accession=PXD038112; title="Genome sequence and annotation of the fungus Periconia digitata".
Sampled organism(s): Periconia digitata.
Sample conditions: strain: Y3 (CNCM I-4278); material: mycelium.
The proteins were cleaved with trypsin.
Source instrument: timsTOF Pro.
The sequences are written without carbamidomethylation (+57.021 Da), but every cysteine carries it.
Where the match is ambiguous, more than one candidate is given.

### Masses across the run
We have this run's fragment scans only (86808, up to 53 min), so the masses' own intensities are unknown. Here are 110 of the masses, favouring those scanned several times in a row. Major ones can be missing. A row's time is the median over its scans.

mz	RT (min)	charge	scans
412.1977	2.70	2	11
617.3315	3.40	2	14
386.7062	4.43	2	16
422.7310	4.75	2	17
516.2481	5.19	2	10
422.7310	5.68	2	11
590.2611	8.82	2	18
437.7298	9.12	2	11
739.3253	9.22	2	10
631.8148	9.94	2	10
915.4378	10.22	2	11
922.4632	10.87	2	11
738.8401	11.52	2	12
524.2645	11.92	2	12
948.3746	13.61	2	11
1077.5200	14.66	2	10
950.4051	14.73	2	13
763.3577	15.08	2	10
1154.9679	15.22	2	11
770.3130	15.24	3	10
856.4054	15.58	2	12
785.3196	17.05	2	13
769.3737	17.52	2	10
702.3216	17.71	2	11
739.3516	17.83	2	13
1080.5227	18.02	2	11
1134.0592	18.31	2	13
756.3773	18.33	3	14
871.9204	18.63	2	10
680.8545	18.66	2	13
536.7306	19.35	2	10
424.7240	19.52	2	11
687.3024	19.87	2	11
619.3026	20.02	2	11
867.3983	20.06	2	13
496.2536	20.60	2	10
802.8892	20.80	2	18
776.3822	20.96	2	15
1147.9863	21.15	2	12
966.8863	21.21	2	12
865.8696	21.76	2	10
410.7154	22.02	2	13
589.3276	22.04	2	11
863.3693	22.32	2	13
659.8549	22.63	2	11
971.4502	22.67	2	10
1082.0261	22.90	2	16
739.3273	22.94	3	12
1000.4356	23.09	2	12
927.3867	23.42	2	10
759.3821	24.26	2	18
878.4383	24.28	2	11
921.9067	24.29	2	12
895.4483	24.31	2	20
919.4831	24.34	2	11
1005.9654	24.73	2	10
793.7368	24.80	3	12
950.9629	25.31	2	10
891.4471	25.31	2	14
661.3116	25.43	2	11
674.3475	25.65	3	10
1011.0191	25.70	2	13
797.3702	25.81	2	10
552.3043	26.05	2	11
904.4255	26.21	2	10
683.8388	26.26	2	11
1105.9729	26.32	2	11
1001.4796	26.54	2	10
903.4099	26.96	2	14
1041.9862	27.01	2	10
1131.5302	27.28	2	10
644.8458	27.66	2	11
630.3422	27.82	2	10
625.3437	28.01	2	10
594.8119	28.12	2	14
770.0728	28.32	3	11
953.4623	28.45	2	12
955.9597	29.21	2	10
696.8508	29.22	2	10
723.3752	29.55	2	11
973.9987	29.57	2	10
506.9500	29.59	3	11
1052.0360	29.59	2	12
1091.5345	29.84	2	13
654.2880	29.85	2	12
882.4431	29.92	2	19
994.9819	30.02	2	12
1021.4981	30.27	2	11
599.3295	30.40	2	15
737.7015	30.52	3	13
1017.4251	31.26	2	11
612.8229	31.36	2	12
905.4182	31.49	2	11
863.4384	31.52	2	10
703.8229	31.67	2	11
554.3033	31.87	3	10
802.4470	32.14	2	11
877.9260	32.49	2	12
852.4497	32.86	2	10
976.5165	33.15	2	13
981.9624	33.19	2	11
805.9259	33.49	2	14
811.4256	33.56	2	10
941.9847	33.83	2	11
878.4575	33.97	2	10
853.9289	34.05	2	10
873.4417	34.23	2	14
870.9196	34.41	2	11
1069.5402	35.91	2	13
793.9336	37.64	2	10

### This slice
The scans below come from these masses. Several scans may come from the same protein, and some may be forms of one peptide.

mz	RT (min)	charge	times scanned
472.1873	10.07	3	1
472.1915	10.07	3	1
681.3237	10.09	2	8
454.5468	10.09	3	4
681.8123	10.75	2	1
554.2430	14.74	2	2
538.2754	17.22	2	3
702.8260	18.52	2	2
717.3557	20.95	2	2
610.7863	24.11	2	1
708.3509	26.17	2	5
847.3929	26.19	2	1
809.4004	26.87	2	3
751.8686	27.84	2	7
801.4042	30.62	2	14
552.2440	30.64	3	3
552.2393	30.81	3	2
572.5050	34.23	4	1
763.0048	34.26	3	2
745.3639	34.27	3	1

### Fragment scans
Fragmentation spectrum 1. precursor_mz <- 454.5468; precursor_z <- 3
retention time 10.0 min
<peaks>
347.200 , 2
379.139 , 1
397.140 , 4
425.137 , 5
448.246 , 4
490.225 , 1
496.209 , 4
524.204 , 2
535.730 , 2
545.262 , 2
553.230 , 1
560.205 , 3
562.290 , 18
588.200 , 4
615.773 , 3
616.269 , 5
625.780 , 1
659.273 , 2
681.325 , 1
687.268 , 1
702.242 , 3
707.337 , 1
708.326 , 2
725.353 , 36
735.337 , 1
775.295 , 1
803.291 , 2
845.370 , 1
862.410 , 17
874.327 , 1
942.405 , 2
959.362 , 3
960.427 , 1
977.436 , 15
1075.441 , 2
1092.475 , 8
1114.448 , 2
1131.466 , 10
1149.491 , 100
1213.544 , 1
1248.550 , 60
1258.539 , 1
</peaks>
Plausible peptides:
1. IVGDDHYNTATR: 99%
Source protein: ATP synthase subunit beta (PDIGIT_LOCUS4140, A0A9W4U8R2)
Assignments: 347.200 is y3, 425.137 is int(GDDH), 448.246 is y4, 545.262 is y5-NH3, 562.290 is y5, 615.773 is y11-H2O++, 616.269 is y11-NH3++, 681.325 is precursor++, 707.337 is y6-H2O, 708.326 is y6-NH3, 725.353 is y6, 862.410 is y7, 977.436 is y8, 1075.441 is y9-NH3, 1131.466 is y10-H2O, 1149.491 is y10, 1248.550 is y11

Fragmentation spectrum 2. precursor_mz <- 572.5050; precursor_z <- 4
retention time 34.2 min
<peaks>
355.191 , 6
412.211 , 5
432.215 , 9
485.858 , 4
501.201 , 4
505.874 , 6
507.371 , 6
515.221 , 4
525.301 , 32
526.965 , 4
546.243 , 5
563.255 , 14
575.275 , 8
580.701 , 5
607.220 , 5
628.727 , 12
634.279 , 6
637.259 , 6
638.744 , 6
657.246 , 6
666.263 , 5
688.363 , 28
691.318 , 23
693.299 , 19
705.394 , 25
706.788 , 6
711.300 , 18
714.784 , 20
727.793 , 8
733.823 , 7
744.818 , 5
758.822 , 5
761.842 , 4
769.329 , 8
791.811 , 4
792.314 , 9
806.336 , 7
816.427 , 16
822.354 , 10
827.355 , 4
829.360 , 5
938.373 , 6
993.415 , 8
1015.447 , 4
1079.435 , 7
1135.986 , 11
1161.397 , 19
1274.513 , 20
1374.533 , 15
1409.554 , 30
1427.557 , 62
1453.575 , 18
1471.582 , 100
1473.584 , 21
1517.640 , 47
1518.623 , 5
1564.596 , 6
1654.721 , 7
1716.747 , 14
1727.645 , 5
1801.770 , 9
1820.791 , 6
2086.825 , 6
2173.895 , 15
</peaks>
Plausible peptides:
1. IPSAVGYQPTLAVDMGAMQER + an iron(III) ion in place of three protons (+52.911 Da) (site open): 90%
Source protein: ATP synthase subunit beta (PDIGIT_LOCUS4140, A0A9W4U8R2)
Assignments: 432.215 is y3, 525.301 is b6, 563.255 is y4, 580.701 is y10++, 628.727 is y11-NH3++, 688.363 is b7, 691.318 is y6, 727.793 is y13-NH3++, 791.811 is y14-NH3++, 816.427 is b8, 822.354 is y7, 1374.533 is y12, 1453.575 is y13-H2O, 1471.582 is y13, 2173.895 is y20

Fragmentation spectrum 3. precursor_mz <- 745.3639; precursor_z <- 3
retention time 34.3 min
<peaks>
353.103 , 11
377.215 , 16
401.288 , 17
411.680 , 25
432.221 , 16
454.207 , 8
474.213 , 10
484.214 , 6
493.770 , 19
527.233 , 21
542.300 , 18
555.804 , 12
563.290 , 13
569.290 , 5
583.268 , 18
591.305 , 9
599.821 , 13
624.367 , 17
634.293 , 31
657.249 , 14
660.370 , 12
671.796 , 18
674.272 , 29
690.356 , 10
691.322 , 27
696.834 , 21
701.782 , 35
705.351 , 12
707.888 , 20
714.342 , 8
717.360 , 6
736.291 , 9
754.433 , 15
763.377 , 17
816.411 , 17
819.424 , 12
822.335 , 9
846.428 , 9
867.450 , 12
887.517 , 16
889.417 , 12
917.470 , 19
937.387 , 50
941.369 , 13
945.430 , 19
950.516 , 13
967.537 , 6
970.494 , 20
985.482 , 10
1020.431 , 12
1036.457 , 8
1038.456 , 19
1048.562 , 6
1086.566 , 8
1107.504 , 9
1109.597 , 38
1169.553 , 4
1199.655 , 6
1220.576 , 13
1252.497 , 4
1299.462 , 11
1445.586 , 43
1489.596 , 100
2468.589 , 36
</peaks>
Relative to scan 2, this peptide measures about 52.92 Da lighter. Recurring here: that scan's b8, y3 and y6.
Plausible peptides:
1. IPSAVGYQPTLAVDMGAMQER: 90%
Source protein: ATP synthase subunit beta (PDIGIT_LOCUS4140, A0A9W4U8R2)
Assignments: 411.680 is y7++, 432.221 is y3, 634.293 is y5, 691.322 is y6, 816.411 is b8, 937.387 is y8, 1036.457 is y9, 1107.504 is y10, 1109.597 is b11-H2O, 1220.576 is y11

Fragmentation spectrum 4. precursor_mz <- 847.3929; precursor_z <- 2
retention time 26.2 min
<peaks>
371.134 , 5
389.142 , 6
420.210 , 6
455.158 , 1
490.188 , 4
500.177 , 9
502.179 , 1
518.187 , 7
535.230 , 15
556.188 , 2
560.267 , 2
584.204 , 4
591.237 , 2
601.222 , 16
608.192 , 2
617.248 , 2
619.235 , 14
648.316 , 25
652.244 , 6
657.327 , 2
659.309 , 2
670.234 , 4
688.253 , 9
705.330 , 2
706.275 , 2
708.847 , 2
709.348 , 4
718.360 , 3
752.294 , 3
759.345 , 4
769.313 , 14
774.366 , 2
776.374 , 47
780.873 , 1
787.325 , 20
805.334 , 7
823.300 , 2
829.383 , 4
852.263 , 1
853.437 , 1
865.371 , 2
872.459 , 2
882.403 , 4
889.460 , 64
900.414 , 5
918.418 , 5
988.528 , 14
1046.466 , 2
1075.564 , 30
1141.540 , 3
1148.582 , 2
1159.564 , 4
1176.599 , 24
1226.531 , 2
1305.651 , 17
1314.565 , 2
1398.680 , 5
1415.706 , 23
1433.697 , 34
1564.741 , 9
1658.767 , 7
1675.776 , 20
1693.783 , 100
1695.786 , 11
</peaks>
Plausible peptides:
1. EMQETSVIQLDGESK: 99%
Source protein: ATP synthase subunit beta (PDIGIT_LOCUS4140, A0A9W4U8R2)
Assignments: 371.134 is b3-H2O, 389.142 is b3, 420.210 is y4, 500.177 is b4-H2O, 518.187 is b4, 535.230 is y5, 591.237 is a5, 601.222 is b5-H2O, 619.235 is b5, 648.316 is y6, 688.253 is b6-H2O, 706.275 is b6, 708.847 is y13-NH3++, 759.345 is y7-NH3, 774.366 is y14-NH3++, 776.374 is y7, 787.325 is b7-H2O, 805.334 is b7, 889.460 is y8, 900.414 is b8-H2O, 918.418 is b8, 988.528 is y9, 1046.466 is b9, 1075.564 is y10, 1141.540 is b10-H2O, 1159.564 is b10, 1176.599 is y11, 1305.651 is y12, 1314.565 is b12-NH3, 1415.706 is y13-H2O, 1433.697 is y13, 1564.741 is y14, 1693.783 is precursor

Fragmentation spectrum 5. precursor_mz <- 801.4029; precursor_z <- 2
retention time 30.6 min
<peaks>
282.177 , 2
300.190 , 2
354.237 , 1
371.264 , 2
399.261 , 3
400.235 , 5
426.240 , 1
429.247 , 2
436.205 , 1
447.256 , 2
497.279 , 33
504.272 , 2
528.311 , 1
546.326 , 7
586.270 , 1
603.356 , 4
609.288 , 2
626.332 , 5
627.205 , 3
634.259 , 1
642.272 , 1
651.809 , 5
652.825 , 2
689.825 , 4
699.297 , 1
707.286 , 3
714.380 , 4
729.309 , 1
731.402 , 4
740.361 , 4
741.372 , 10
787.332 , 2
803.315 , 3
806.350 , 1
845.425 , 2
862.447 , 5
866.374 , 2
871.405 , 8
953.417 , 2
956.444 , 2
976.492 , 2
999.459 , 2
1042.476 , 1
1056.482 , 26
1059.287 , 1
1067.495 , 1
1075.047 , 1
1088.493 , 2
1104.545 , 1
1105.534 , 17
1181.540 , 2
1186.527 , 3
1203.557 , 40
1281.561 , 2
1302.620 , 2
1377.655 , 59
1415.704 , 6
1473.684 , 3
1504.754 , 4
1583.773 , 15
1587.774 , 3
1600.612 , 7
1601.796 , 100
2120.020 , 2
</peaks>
Plausible peptides:
1. VSLVFGQMNEPPGAR: 99%
Source protein: ATP synthase subunit beta (PDIGIT_LOCUS4140, A0A9W4U8R2)
Assignments: 282.177 is b3-H2O, 300.190 is b3, 371.264 is a4, 399.261 is b4, 400.235 is y4, 436.205 is y8++, 447.256 is int(SLVF), 497.279 is y5, 528.311 is b5-H2O, 546.326 is b5, 603.356 is b6, 609.288 is y6-NH3, 626.332 is y6, 651.809 is y12++, 714.380 is b7-NH3, 731.402 is b7, 740.361 is y7, 845.425 is b8-NH3, 862.447 is b8, 871.405 is y8, 976.492 is b9, 999.459 is y9, 1056.482 is y10, 1088.493 is b10-NH3, 1105.534 is b10, 1186.527 is y11-NH3, 1203.557 is y11, 1302.620 is y12, 1415.704 is y13, 1601.796 is precursor

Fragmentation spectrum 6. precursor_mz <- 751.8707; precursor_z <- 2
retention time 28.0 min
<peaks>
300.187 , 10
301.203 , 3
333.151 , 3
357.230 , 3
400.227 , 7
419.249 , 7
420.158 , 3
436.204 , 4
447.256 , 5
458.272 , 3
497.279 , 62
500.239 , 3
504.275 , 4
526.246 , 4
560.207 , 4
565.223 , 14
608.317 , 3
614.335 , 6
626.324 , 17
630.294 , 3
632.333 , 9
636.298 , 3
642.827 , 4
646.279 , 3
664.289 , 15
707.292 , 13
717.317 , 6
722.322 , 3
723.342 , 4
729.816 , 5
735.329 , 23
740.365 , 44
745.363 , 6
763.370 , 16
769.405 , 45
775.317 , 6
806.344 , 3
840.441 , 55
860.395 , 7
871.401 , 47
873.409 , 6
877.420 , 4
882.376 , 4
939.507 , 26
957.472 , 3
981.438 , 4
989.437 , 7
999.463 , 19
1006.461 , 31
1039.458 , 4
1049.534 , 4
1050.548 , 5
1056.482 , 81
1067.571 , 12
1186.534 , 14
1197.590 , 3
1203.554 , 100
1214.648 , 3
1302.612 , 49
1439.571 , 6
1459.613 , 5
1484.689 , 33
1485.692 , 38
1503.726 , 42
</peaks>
Relative to scan 5, the neutral mass is about 99.06 Da lighter. The peaks in common include scan 5's y6, y7, y8, y8++, y9, y10, y11 and y12. Shifted by that mass: that scan's b5 to 447.256 (b4 here), b7 to 632.333 (b6 here), b8 to 763.370 (b7 here), b9 to 877.420 (b8 here), b10 to 1006.461 (b9 here).
Plausible peptides:
1. SLVFGQMNEPPGAR: 99%
Source protein: ATP synthase subunit beta (PDIGIT_LOCUS4140, A0A9W4U8R2)
Assignments: 300.187 is b3, 333.151 is int(FGQ), 400.227 is y4, 436.204 is y8++, 447.256 is b4, 497.279 is y5, 500.239 is y9++, 504.275 is b5, 608.317 is y6-H2O, 614.335 is b6-H2O, 626.324 is y6, 632.333 is b6, 723.342 is y7-NH3, 740.365 is y7, 745.363 is b7-H2O, 763.370 is b7, 860.395 is b8-NH3, 871.401 is y8, 877.420 is b8, 981.438 is y9-H2O, 989.437 is b9-NH3, 999.463 is y9, 1006.461 is b9, 1039.458 is y10-NH3, 1056.482 is y10, 1186.534 is y11-NH3, 1203.554 is y11, 1302.612 is y12

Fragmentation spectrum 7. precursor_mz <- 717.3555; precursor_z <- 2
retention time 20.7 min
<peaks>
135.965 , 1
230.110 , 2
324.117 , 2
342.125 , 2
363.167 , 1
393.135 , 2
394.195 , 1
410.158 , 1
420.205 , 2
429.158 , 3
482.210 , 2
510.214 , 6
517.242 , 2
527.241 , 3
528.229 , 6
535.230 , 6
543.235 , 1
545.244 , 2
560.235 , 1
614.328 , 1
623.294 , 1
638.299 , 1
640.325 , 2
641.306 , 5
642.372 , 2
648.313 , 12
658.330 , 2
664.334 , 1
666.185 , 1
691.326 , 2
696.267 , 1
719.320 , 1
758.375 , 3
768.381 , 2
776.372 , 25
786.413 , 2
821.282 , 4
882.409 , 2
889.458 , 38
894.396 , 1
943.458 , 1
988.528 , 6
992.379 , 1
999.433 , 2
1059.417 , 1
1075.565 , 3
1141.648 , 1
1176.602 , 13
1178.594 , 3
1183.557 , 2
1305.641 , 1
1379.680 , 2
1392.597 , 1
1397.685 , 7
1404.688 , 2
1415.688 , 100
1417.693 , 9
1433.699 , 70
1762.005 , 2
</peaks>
Relative to scan 4, the neutral mass is about 260.07 Da lighter. The peaks in common include scan 4's y5, y6, y7, y8, y9, y10, y11 and y12. Shifted by that mass: that scan's b8 to 658.330 (b6 here).
Plausible peptides:
1. QETSVIQLDGESK: 99%
Source protein: ATP synthase subunit beta (PDIGIT_LOCUS4140, A0A9W4U8R2)
Assignments: 230.110 is a2, 342.125 is b3-NH3, 420.205 is y4, 429.158 is b4-NH3, 527.241 is b5-H2O, 528.229 is b5-NH3, 535.230 is y5, 545.244 is b5, 640.325 is b6-H2O, 641.306 is b6-NH3, 648.313 is y6, 658.330 is b6, 768.381 is b7-H2O, 776.372 is y7, 889.458 is y8, 988.528 is y9, 1075.565 is y10, 1176.602 is y11, 1183.557 is b11-NH3, 1305.641 is y12, 1433.699 is precursor

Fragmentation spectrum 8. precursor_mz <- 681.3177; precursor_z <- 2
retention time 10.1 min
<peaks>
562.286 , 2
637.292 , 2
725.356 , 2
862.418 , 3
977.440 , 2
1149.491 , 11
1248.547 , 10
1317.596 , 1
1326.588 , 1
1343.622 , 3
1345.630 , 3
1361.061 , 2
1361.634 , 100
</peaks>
The same neutral mass as scan 1, in a different charge state and at about the same time. Recurring here: scan 1's y5, y6, y7, y8, y10 and y11.
Plausible peptides:
1. IVGDDHYNTATR: 99%
Source protein: ATP synthase subunit beta (PDIGIT_LOCUS4140, A0A9W4U8R2)
Assignments: 562.286 is y5, 637.292 is b6, 725.356 is y6, 862.418 is y7, 977.440 is y8, 1149.491 is y10, 1248.547 is y11, 1361.634 is precursor

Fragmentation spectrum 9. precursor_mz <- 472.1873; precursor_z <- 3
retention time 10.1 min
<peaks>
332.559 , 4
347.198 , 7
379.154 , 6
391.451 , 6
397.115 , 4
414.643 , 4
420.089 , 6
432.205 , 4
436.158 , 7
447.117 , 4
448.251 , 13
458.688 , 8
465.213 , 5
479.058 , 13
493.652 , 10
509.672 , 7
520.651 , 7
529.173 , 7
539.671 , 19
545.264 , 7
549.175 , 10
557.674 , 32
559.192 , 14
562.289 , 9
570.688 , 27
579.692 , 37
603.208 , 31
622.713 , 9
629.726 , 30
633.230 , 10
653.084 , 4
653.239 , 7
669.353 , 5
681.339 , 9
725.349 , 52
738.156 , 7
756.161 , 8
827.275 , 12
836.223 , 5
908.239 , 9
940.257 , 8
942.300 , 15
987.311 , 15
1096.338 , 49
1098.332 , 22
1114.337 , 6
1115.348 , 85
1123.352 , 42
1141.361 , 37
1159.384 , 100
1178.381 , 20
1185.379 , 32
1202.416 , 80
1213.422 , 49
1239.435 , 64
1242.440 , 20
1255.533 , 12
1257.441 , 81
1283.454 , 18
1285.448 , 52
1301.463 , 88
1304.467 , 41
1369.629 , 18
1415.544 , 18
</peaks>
Relative to scan 8, this peptide measures about 52.92 Da heavier. Shared peaks include that scan's y5 and y6. Moved by the same mass: scan 8's y10 to 1202.416, y11 to 1301.463.
Plausible peptides:
1. IVGDDHYNTATR + an iron(III) ion in place of three protons (+52.911 Da) (site open): 90%
Source protein: ATP synthase subunit beta (PDIGIT_LOCUS4140, A0A9W4U8R2)
Assignments: 347.198 is y3, 448.251 is y4, 545.264 is y5-NH3, 562.289 is y5, 725.349 is y6, 1185.379 is y10-NH3, 1202.416 is y10, 1283.454 is y11-H2O, 1301.463 is y11

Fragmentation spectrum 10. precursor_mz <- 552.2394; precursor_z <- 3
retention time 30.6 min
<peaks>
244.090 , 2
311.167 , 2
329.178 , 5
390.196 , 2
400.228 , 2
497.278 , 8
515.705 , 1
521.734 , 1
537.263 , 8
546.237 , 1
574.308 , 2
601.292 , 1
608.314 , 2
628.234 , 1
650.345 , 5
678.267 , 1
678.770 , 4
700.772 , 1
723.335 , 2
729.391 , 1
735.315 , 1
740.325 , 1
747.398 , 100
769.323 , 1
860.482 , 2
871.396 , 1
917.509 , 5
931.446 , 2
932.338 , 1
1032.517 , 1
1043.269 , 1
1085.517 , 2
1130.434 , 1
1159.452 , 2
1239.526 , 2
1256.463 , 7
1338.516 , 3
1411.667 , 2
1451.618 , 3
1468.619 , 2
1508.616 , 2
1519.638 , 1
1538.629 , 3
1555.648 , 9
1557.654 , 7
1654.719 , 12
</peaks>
Plausible peptides:
1. VSLVFGQMNEPPGAR, carrying an iron(III) ion in place of three protons (+52.911 Da) at an undetermined site: 40%
Source protein: ATP synthase subunit beta (PDIGIT_LOCUS4140, A0A9W4U8R2), if the peptide is right
Assignments: 400.228 is y4, 497.278 is y5, 546.237 is precursor-H2O+++, 678.267 is y12++, 769.323 is y14-H2O++, 1256.463 is y11, 1338.516 is y12-NH3, 1468.619 is y13, 1538.629 is y14-NH3, 1555.648 is y14, 1654.719 is precursor

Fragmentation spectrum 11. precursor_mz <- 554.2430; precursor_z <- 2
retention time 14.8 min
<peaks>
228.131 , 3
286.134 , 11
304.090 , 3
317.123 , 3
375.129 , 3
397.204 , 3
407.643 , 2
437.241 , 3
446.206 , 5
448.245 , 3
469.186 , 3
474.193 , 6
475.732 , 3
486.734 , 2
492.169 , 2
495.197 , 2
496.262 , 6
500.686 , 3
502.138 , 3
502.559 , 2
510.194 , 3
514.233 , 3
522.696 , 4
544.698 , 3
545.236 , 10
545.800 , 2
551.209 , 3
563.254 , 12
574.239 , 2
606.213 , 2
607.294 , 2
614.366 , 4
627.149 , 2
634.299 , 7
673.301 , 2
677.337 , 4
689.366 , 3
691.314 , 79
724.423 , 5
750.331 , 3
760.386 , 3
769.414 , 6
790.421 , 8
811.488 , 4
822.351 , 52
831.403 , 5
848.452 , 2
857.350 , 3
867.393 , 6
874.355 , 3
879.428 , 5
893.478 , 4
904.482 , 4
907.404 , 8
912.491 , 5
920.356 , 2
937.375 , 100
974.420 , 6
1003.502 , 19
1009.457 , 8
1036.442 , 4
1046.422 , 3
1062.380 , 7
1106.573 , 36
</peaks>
Relative to scan 3, this peptide measures about 1126.60 Da lighter. The peaks in common include scan 3's y5, y6, y8 and y9.
Plausible peptides:
1. AVDMGAMQER: 99%
Source protein: ATP synthase subunit beta (PDIGIT_LOCUS4140, A0A9W4U8R2)
Assignments: 286.134 is b3, 304.090 is int(DMG), 375.129 is int(DMGA), 469.186 is y8++, 474.193 is b5, 545.236 is b6, 563.254 is y4, 634.299 is y5, 673.301 is y6-H2O, 691.314 is y6, 822.351 is y7, 920.356 is y8-NH3, 937.375 is y8, 1036.442 is y9

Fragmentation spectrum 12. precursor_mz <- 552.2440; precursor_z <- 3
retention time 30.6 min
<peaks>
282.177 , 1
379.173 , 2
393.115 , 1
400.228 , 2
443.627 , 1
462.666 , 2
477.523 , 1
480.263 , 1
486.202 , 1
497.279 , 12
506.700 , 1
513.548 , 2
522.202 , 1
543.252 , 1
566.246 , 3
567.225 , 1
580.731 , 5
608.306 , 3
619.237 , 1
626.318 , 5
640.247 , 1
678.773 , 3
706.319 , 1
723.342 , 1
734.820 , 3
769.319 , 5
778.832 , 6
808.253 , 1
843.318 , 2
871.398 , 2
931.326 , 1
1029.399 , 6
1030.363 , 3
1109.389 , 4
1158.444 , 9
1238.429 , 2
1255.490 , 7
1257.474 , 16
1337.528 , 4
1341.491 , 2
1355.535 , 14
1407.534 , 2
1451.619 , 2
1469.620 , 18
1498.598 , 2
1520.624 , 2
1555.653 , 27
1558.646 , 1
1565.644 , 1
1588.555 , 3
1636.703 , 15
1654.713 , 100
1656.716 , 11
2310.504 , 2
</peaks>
Plausible peptides: unidentified

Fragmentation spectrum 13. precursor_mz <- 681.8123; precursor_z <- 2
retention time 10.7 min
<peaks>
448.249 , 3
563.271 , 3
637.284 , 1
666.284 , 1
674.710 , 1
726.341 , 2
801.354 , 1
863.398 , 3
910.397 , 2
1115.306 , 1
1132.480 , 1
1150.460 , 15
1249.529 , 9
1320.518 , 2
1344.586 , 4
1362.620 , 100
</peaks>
Against scan 8, the neutral mass is about 0.99 Da heavier. The peaks in common include scan 8's b6. Shifted by that mass: scan 8's y5 to 563.271, y6 to 726.341, y7 to 863.398, y10 to 1150.460, y11 to 1249.529.
Plausible peptides:
1. IVGDDHYN[Deamidated]TATR: 98%
Source protein: ATP synthase subunit beta (PDIGIT_LOCUS4140, A0A9W4U8R2)
Assignments: 448.249 is y4, 563.271 is y5, 637.284 is b6, 726.341 is y6, 863.398 is y7, 1150.460 is y10, 1249.529 is y11, 1362.620 is precursor

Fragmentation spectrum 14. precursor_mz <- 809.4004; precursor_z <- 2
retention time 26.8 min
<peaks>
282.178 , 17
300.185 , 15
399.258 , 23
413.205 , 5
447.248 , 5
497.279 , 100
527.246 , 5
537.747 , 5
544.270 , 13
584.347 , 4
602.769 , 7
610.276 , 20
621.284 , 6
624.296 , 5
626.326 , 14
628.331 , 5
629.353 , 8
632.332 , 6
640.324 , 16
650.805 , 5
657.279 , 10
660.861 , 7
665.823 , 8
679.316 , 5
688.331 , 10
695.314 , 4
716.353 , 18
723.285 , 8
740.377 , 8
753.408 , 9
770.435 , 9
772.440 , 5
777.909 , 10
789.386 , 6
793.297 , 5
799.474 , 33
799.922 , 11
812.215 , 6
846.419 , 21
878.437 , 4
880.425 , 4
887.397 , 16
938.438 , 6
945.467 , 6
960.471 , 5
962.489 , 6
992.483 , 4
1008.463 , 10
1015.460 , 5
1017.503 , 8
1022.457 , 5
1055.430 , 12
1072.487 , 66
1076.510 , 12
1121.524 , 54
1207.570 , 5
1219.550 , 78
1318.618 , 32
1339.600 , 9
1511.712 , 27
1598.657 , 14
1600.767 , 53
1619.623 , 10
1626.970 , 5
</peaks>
Relative to scan 5, this peptide measures about 15.99 Da heavier. Shared peaks include scan 5's b4, y5 and y6. Shifted by that mass: that scan's b8 to 878.437, b9 to 992.483, b10 to 1121.524, y8 to 887.397, y9 to 1015.460.
Plausible peptides:
1. VSLVFGQM[Oxidation]NEPPGAR: 99%
Source protein: ATP synthase subunit beta (PDIGIT_LOCUS4140, A0A9W4U8R2)
Assignments: 282.178 is b3-H2O, 399.258 is b4, 497.279 is y5, 610.276 is y11++, 626.326 is y6, 650.805 is y12-H2O++, 716.353 is y13++, 878.437 is b8, 887.397 is y8, 992.483 is b9, 1015.460 is y9, 1072.487 is y10, 1121.524 is b10, 1219.550 is y11, 1318.618 is y12

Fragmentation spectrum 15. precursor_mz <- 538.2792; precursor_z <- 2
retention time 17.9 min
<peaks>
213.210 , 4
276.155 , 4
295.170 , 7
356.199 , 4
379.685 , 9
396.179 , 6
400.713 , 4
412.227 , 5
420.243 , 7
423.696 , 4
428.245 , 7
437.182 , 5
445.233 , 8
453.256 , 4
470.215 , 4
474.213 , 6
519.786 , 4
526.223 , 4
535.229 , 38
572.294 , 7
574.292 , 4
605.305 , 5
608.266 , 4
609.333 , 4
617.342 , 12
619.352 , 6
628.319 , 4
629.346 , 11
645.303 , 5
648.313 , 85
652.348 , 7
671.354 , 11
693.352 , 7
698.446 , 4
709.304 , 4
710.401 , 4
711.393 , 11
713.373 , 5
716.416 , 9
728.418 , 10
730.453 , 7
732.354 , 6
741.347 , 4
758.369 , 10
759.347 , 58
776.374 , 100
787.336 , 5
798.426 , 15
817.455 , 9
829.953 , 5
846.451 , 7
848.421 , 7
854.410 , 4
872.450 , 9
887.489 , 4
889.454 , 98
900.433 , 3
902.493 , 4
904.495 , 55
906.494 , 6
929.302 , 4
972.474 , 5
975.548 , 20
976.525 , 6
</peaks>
Compared with scan 7, the neutral mass is about 358.15 Da lighter. The peaks in common include scan 7's y5, y6, y7 and y8.
Plausible peptides:
1. SVIQLDGESK: 99%
Source protein: ATP synthase subunit beta (PDIGIT_LOCUS4140, A0A9W4U8R2)
Assignments: 379.685 is y7-H2O++, 428.245 is b4, 445.233 is y8++, 535.229 is y5, 648.313 is y6, 713.373 is b7, 758.369 is y7-H2O, 759.347 is y7-NH3, 776.374 is y7, 889.454 is y8

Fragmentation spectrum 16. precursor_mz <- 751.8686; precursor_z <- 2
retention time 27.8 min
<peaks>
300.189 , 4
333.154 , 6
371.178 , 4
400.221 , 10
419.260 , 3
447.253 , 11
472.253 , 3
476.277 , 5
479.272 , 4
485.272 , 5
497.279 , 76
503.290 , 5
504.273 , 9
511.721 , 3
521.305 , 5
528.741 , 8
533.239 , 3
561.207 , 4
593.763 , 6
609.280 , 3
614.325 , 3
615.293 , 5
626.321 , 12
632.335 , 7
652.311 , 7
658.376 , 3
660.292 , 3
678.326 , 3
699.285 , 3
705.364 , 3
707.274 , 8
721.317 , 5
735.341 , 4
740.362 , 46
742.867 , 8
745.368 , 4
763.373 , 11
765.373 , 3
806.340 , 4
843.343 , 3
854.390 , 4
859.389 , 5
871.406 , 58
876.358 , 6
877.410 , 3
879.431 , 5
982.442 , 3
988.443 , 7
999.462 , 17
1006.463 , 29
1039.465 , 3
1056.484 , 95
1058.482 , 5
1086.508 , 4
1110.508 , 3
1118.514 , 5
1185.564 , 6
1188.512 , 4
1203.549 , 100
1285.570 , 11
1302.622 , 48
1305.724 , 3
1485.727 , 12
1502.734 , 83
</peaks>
The same precursor as scan 6 and at about the same time. The peaks in common include that scan's y5, y6, y7, y8, y9, y10, y11 and y12.
Plausible peptides:
1. SLVFGQMNEPPGAR: 99%
Source protein: ATP synthase subunit beta (PDIGIT_LOCUS4140, A0A9W4U8R2)
Assignments: 300.189 is b3, 333.154 is int(FGQ), 400.221 is y4, 419.260 is a4, 447.253 is b4, 497.279 is y5, 504.273 is b5, 528.741 is y10++, 593.763 is y11-NH3++, 614.325 is b6-H2O, 626.321 is y6, 632.335 is b6, 740.362 is y7, 742.867 is precursor-H2O++, 745.368 is b7-H2O, 763.373 is b7, 854.390 is y8-NH3, 871.406 is y8, 877.410 is b8, 982.442 is y9-NH3, 988.443 is b9-H2O, 999.462 is y9, 1006.463 is b9, 1039.465 is y10-NH3, 1056.484 is y10, 1203.549 is y11, 1285.570 is y12-NH3, 1302.622 is y12, 1502.734 is precursor

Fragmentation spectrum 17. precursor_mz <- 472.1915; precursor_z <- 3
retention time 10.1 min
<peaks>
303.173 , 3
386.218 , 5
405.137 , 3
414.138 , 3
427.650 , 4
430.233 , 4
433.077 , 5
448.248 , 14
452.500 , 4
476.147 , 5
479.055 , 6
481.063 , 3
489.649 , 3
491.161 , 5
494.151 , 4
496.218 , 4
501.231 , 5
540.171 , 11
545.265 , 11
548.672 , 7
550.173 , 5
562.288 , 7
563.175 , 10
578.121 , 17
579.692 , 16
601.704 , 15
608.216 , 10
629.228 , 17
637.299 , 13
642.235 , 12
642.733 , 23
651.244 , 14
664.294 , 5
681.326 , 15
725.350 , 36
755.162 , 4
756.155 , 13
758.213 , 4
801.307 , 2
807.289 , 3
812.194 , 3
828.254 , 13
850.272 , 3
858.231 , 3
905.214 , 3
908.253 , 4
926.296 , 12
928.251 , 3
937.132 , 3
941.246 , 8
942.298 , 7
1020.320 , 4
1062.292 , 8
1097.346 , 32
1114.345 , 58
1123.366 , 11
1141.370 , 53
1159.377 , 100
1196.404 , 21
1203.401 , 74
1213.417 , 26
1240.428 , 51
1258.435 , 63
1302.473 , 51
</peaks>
The same precursor as scan 9 and at about the same time. Recurring here: scan 9's y4, y5 and y6.
Plausible peptides:
1. IVGDDHYNTATR and an iron(III) ion in place of three protons (+52.911 Da), position not fixed by the fragments: 90%
Source protein: ATP synthase subunit beta (PDIGIT_LOCUS4140, A0A9W4U8R2)
Assignments: 430.233 is y4-H2O, 448.248 is y4, 545.265 is y5-NH3, 562.288 is y5, 601.704 is y10++, 642.235 is y11-H2O++, 642.733 is y11-NH3++, 651.244 is y11++, 725.350 is y6, 1240.428 is b11

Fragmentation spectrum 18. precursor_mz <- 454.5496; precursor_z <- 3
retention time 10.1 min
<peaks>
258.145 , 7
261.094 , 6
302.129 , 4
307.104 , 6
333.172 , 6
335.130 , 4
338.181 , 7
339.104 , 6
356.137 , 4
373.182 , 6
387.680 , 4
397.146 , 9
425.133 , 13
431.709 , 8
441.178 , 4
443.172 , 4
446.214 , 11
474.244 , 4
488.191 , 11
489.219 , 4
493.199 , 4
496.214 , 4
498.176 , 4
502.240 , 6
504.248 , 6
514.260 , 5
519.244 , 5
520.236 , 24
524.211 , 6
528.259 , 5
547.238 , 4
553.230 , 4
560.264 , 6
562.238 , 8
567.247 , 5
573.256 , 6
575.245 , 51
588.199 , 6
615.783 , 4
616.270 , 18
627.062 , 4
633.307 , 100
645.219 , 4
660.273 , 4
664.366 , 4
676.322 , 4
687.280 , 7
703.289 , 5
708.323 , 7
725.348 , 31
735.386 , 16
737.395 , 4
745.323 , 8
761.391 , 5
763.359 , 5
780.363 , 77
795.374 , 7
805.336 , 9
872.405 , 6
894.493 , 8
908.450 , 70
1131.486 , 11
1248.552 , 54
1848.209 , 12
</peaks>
Plausible peptides:
1. IVGDDHYNTATR: 90%
Source protein: ATP synthase subunit beta (PDIGIT_LOCUS4140, A0A9W4U8R2)
Assignments: 431.709 is y7++, 489.219 is y8++, 575.245 is y10++, 616.270 is y11-NH3++, 708.323 is y6-NH3, 725.348 is y6, 1248.552 is y11

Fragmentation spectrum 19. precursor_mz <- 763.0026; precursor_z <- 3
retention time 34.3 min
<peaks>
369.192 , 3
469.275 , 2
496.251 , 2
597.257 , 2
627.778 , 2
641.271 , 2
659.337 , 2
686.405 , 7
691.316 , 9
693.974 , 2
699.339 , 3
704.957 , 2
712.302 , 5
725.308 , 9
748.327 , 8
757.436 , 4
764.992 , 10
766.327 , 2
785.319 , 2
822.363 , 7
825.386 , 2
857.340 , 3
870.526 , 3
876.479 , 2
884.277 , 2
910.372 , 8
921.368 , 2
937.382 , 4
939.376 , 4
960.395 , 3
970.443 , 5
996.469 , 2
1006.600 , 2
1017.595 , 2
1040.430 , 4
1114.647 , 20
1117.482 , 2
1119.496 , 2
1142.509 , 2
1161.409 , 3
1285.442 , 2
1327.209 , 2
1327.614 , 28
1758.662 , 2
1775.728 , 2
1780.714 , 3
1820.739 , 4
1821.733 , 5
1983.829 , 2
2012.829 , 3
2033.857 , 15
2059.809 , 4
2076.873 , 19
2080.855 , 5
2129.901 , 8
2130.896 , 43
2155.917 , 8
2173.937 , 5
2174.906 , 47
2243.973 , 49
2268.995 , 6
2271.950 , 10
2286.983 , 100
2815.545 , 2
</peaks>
Plausible peptides: unidentified

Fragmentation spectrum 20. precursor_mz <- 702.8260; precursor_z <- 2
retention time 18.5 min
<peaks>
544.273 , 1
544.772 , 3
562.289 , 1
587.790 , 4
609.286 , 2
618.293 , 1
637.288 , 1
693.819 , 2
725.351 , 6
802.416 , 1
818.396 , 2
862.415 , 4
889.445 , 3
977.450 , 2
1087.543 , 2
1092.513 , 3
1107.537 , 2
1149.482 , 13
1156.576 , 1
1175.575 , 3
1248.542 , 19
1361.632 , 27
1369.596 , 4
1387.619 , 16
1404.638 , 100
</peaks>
Against scan 8, this peptide measures about 43.02 Da heavier. Recurring here: scan 8's y5, y6, y7, y8, y10 and y11.
Plausible peptides:
1. [Carbamyl]-IVGDDHYNTATR: 85%
Source protein: ATP synthase subunit beta (PDIGIT_LOCUS4140, A0A9W4U8R2)
Assignments: 544.273 is y5-H2O, 562.289 is y5, 693.819 is precursor-H2O++, 725.351 is y6, 862.415 is y7, 977.450 is y8, 1149.482 is y10, 1248.542 is y11, 1404.638 is precursor

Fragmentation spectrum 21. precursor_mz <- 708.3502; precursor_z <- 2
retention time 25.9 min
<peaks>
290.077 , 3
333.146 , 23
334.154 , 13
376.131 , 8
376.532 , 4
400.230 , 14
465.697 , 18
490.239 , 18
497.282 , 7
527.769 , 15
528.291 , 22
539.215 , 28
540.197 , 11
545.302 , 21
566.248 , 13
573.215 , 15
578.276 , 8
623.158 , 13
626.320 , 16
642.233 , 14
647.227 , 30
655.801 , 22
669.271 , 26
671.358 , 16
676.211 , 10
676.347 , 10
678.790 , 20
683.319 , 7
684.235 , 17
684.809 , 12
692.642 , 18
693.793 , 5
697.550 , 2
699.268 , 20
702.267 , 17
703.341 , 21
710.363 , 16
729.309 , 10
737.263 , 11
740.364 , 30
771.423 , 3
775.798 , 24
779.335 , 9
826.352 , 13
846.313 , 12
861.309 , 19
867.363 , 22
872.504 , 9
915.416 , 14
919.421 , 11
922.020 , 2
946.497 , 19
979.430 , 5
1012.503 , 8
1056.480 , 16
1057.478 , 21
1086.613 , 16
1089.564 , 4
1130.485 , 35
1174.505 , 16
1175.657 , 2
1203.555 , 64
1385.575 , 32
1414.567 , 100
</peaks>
Relative to scan 16, the neutral mass is about 87.04 Da lighter. The peaks in common include scan 16's y4, y5, y6, y7, y10 and y11. Shifted by that mass: scan 16's b6 to 545.302 (b5 here), b7 to 676.347 (b6 here), b9 to 919.421 (b8 here).
Plausible peptides:
1. LVFGQMNEPPGAR: 99%
Source protein: ATP synthase subunit beta (PDIGIT_LOCUS4140, A0A9W4U8R2)
Assignments: 400.230 is y4, 497.282 is y5, 528.291 is b5-NH3, 545.302 is b5, 626.320 is y6, 676.347 is b6, 740.364 is y7, 919.421 is b8, 1056.480 is y10, 1057.478 is y10 13C, 1203.555 is y11

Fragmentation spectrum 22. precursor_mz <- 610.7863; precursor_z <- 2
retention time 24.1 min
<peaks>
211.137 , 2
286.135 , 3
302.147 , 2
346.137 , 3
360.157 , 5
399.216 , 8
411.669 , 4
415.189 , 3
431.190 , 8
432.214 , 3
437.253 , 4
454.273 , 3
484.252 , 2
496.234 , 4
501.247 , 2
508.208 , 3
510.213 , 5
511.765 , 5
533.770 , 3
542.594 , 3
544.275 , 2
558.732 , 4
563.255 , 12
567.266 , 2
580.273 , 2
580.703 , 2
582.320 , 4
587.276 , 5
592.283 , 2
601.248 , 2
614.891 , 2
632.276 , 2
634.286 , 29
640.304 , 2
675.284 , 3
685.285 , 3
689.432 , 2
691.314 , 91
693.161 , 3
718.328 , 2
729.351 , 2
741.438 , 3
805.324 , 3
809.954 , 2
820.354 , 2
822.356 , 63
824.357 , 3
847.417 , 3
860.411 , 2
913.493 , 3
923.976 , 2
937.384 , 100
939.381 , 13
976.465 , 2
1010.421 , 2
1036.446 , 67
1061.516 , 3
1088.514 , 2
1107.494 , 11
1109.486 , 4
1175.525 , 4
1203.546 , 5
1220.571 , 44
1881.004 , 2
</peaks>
Against scan 11, this peptide measures about 113.09 Da heavier. The peaks in common include that scan's y4, y5, y6, y7, y8 and y9. Shifted by that mass: that scan's b3 to 399.216 (b4 here), b5 to 587.276 (b6 here).
Plausible peptides:
1. LAVDMGAMQER: 99%
Source protein: ATP synthase subunit beta (PDIGIT_LOCUS4140, A0A9W4U8R2)
Assignments: 286.135 is int(AVD), 346.137 is int(VDM), 399.216 is b4, 415.189 is y3-NH3, 432.214 is y3, 510.213 is y9-NH3++, 563.255 is y4, 587.276 is b6, 634.286 is y5, 640.304 is b7-H2O, 691.314 is y6, 805.324 is y7-NH3, 822.356 is y7, 937.384 is y8, 1036.446 is y9, 1107.494 is y10, 1220.571 is precursor

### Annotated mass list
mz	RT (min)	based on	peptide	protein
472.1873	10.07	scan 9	IVGDDHYNTATR, carrying an iron(III) ion in place of three protons (+52.911 Da) at an undetermined site	ATP synthase subunit beta (A0A9W4U8R2)
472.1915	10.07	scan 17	IVGDDHYNTATR plus an iron(III) ion in place of three protons (+52.911 Da), site not determined	ATP synthase subunit beta (A0A9W4U8R2)
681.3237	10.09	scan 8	IVGDDHYNTATR	ATP synthase subunit beta (A0A9W4U8R2)
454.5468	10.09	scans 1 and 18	IVGDDHYNTATR	ATP synthase subunit beta (A0A9W4U8R2)
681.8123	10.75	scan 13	IVGDDHYN[Deamidated]TATR	ATP synthase subunit beta (A0A9W4U8R2)
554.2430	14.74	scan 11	AVDMGAMQER	ATP synthase subunit beta (A0A9W4U8R2)
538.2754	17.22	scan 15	SVIQLDGESK	ATP synthase subunit beta (A0A9W4U8R2)
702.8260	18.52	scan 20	[Carbamyl]-IVGDDHYNTATR	ATP synthase subunit beta (A0A9W4U8R2)
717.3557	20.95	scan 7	QETSVIQLDGESK	ATP synthase subunit beta (A0A9W4U8R2)
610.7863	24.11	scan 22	LAVDMGAMQER	ATP synthase subunit beta (A0A9W4U8R2)
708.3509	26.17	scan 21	LVFGQMNEPPGAR	ATP synthase subunit beta (A0A9W4U8R2)
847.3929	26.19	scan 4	EMQETSVIQLDGESK	ATP synthase subunit beta (A0A9W4U8R2)
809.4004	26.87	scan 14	VSLVFGQM[Oxidation]NEPPGAR	ATP synthase subunit beta (A0A9W4U8R2)
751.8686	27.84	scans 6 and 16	SLVFGQMNEPPGAR	ATP synthase subunit beta (A0A9W4U8R2)
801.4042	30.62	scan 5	VSLVFGQMNEPPGAR	ATP synthase subunit beta (A0A9W4U8R2)
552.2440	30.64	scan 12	unlabelled	-
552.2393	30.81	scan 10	VSLVFGQMNEPPGAR and an iron(III) ion in place of three protons (+52.911 Da), position not fixed by the fragments (only a guess)	ATP synthase subunit beta (A0A9W4U8R2), if the peptide is right
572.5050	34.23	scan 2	IPSAVGYQPTLAVDMGAMQER with an iron(III) ion in place of three protons (+52.911 Da); the site is not settled	ATP synthase subunit beta (A0A9W4U8R2)
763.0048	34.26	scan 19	unlabelled	-
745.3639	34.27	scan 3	IPSAVGYQPTLAVDMGAMQER	ATP synthase subunit beta (A0A9W4U8R2)

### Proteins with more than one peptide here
- Scans 1, 2, 3, 4, 5, 6, 7, 8, 9, 11, 13, 14, 15, 16, 17, 18, 20, 21 and 22: 10 peptides of ATP synthase subunit beta (PDIGIT_LOCUS4140, A0A9W4U8R2). These scans cover residues 236-265, 311-331 and 398-409 of its 516 residues. Scan 10 may belong here too.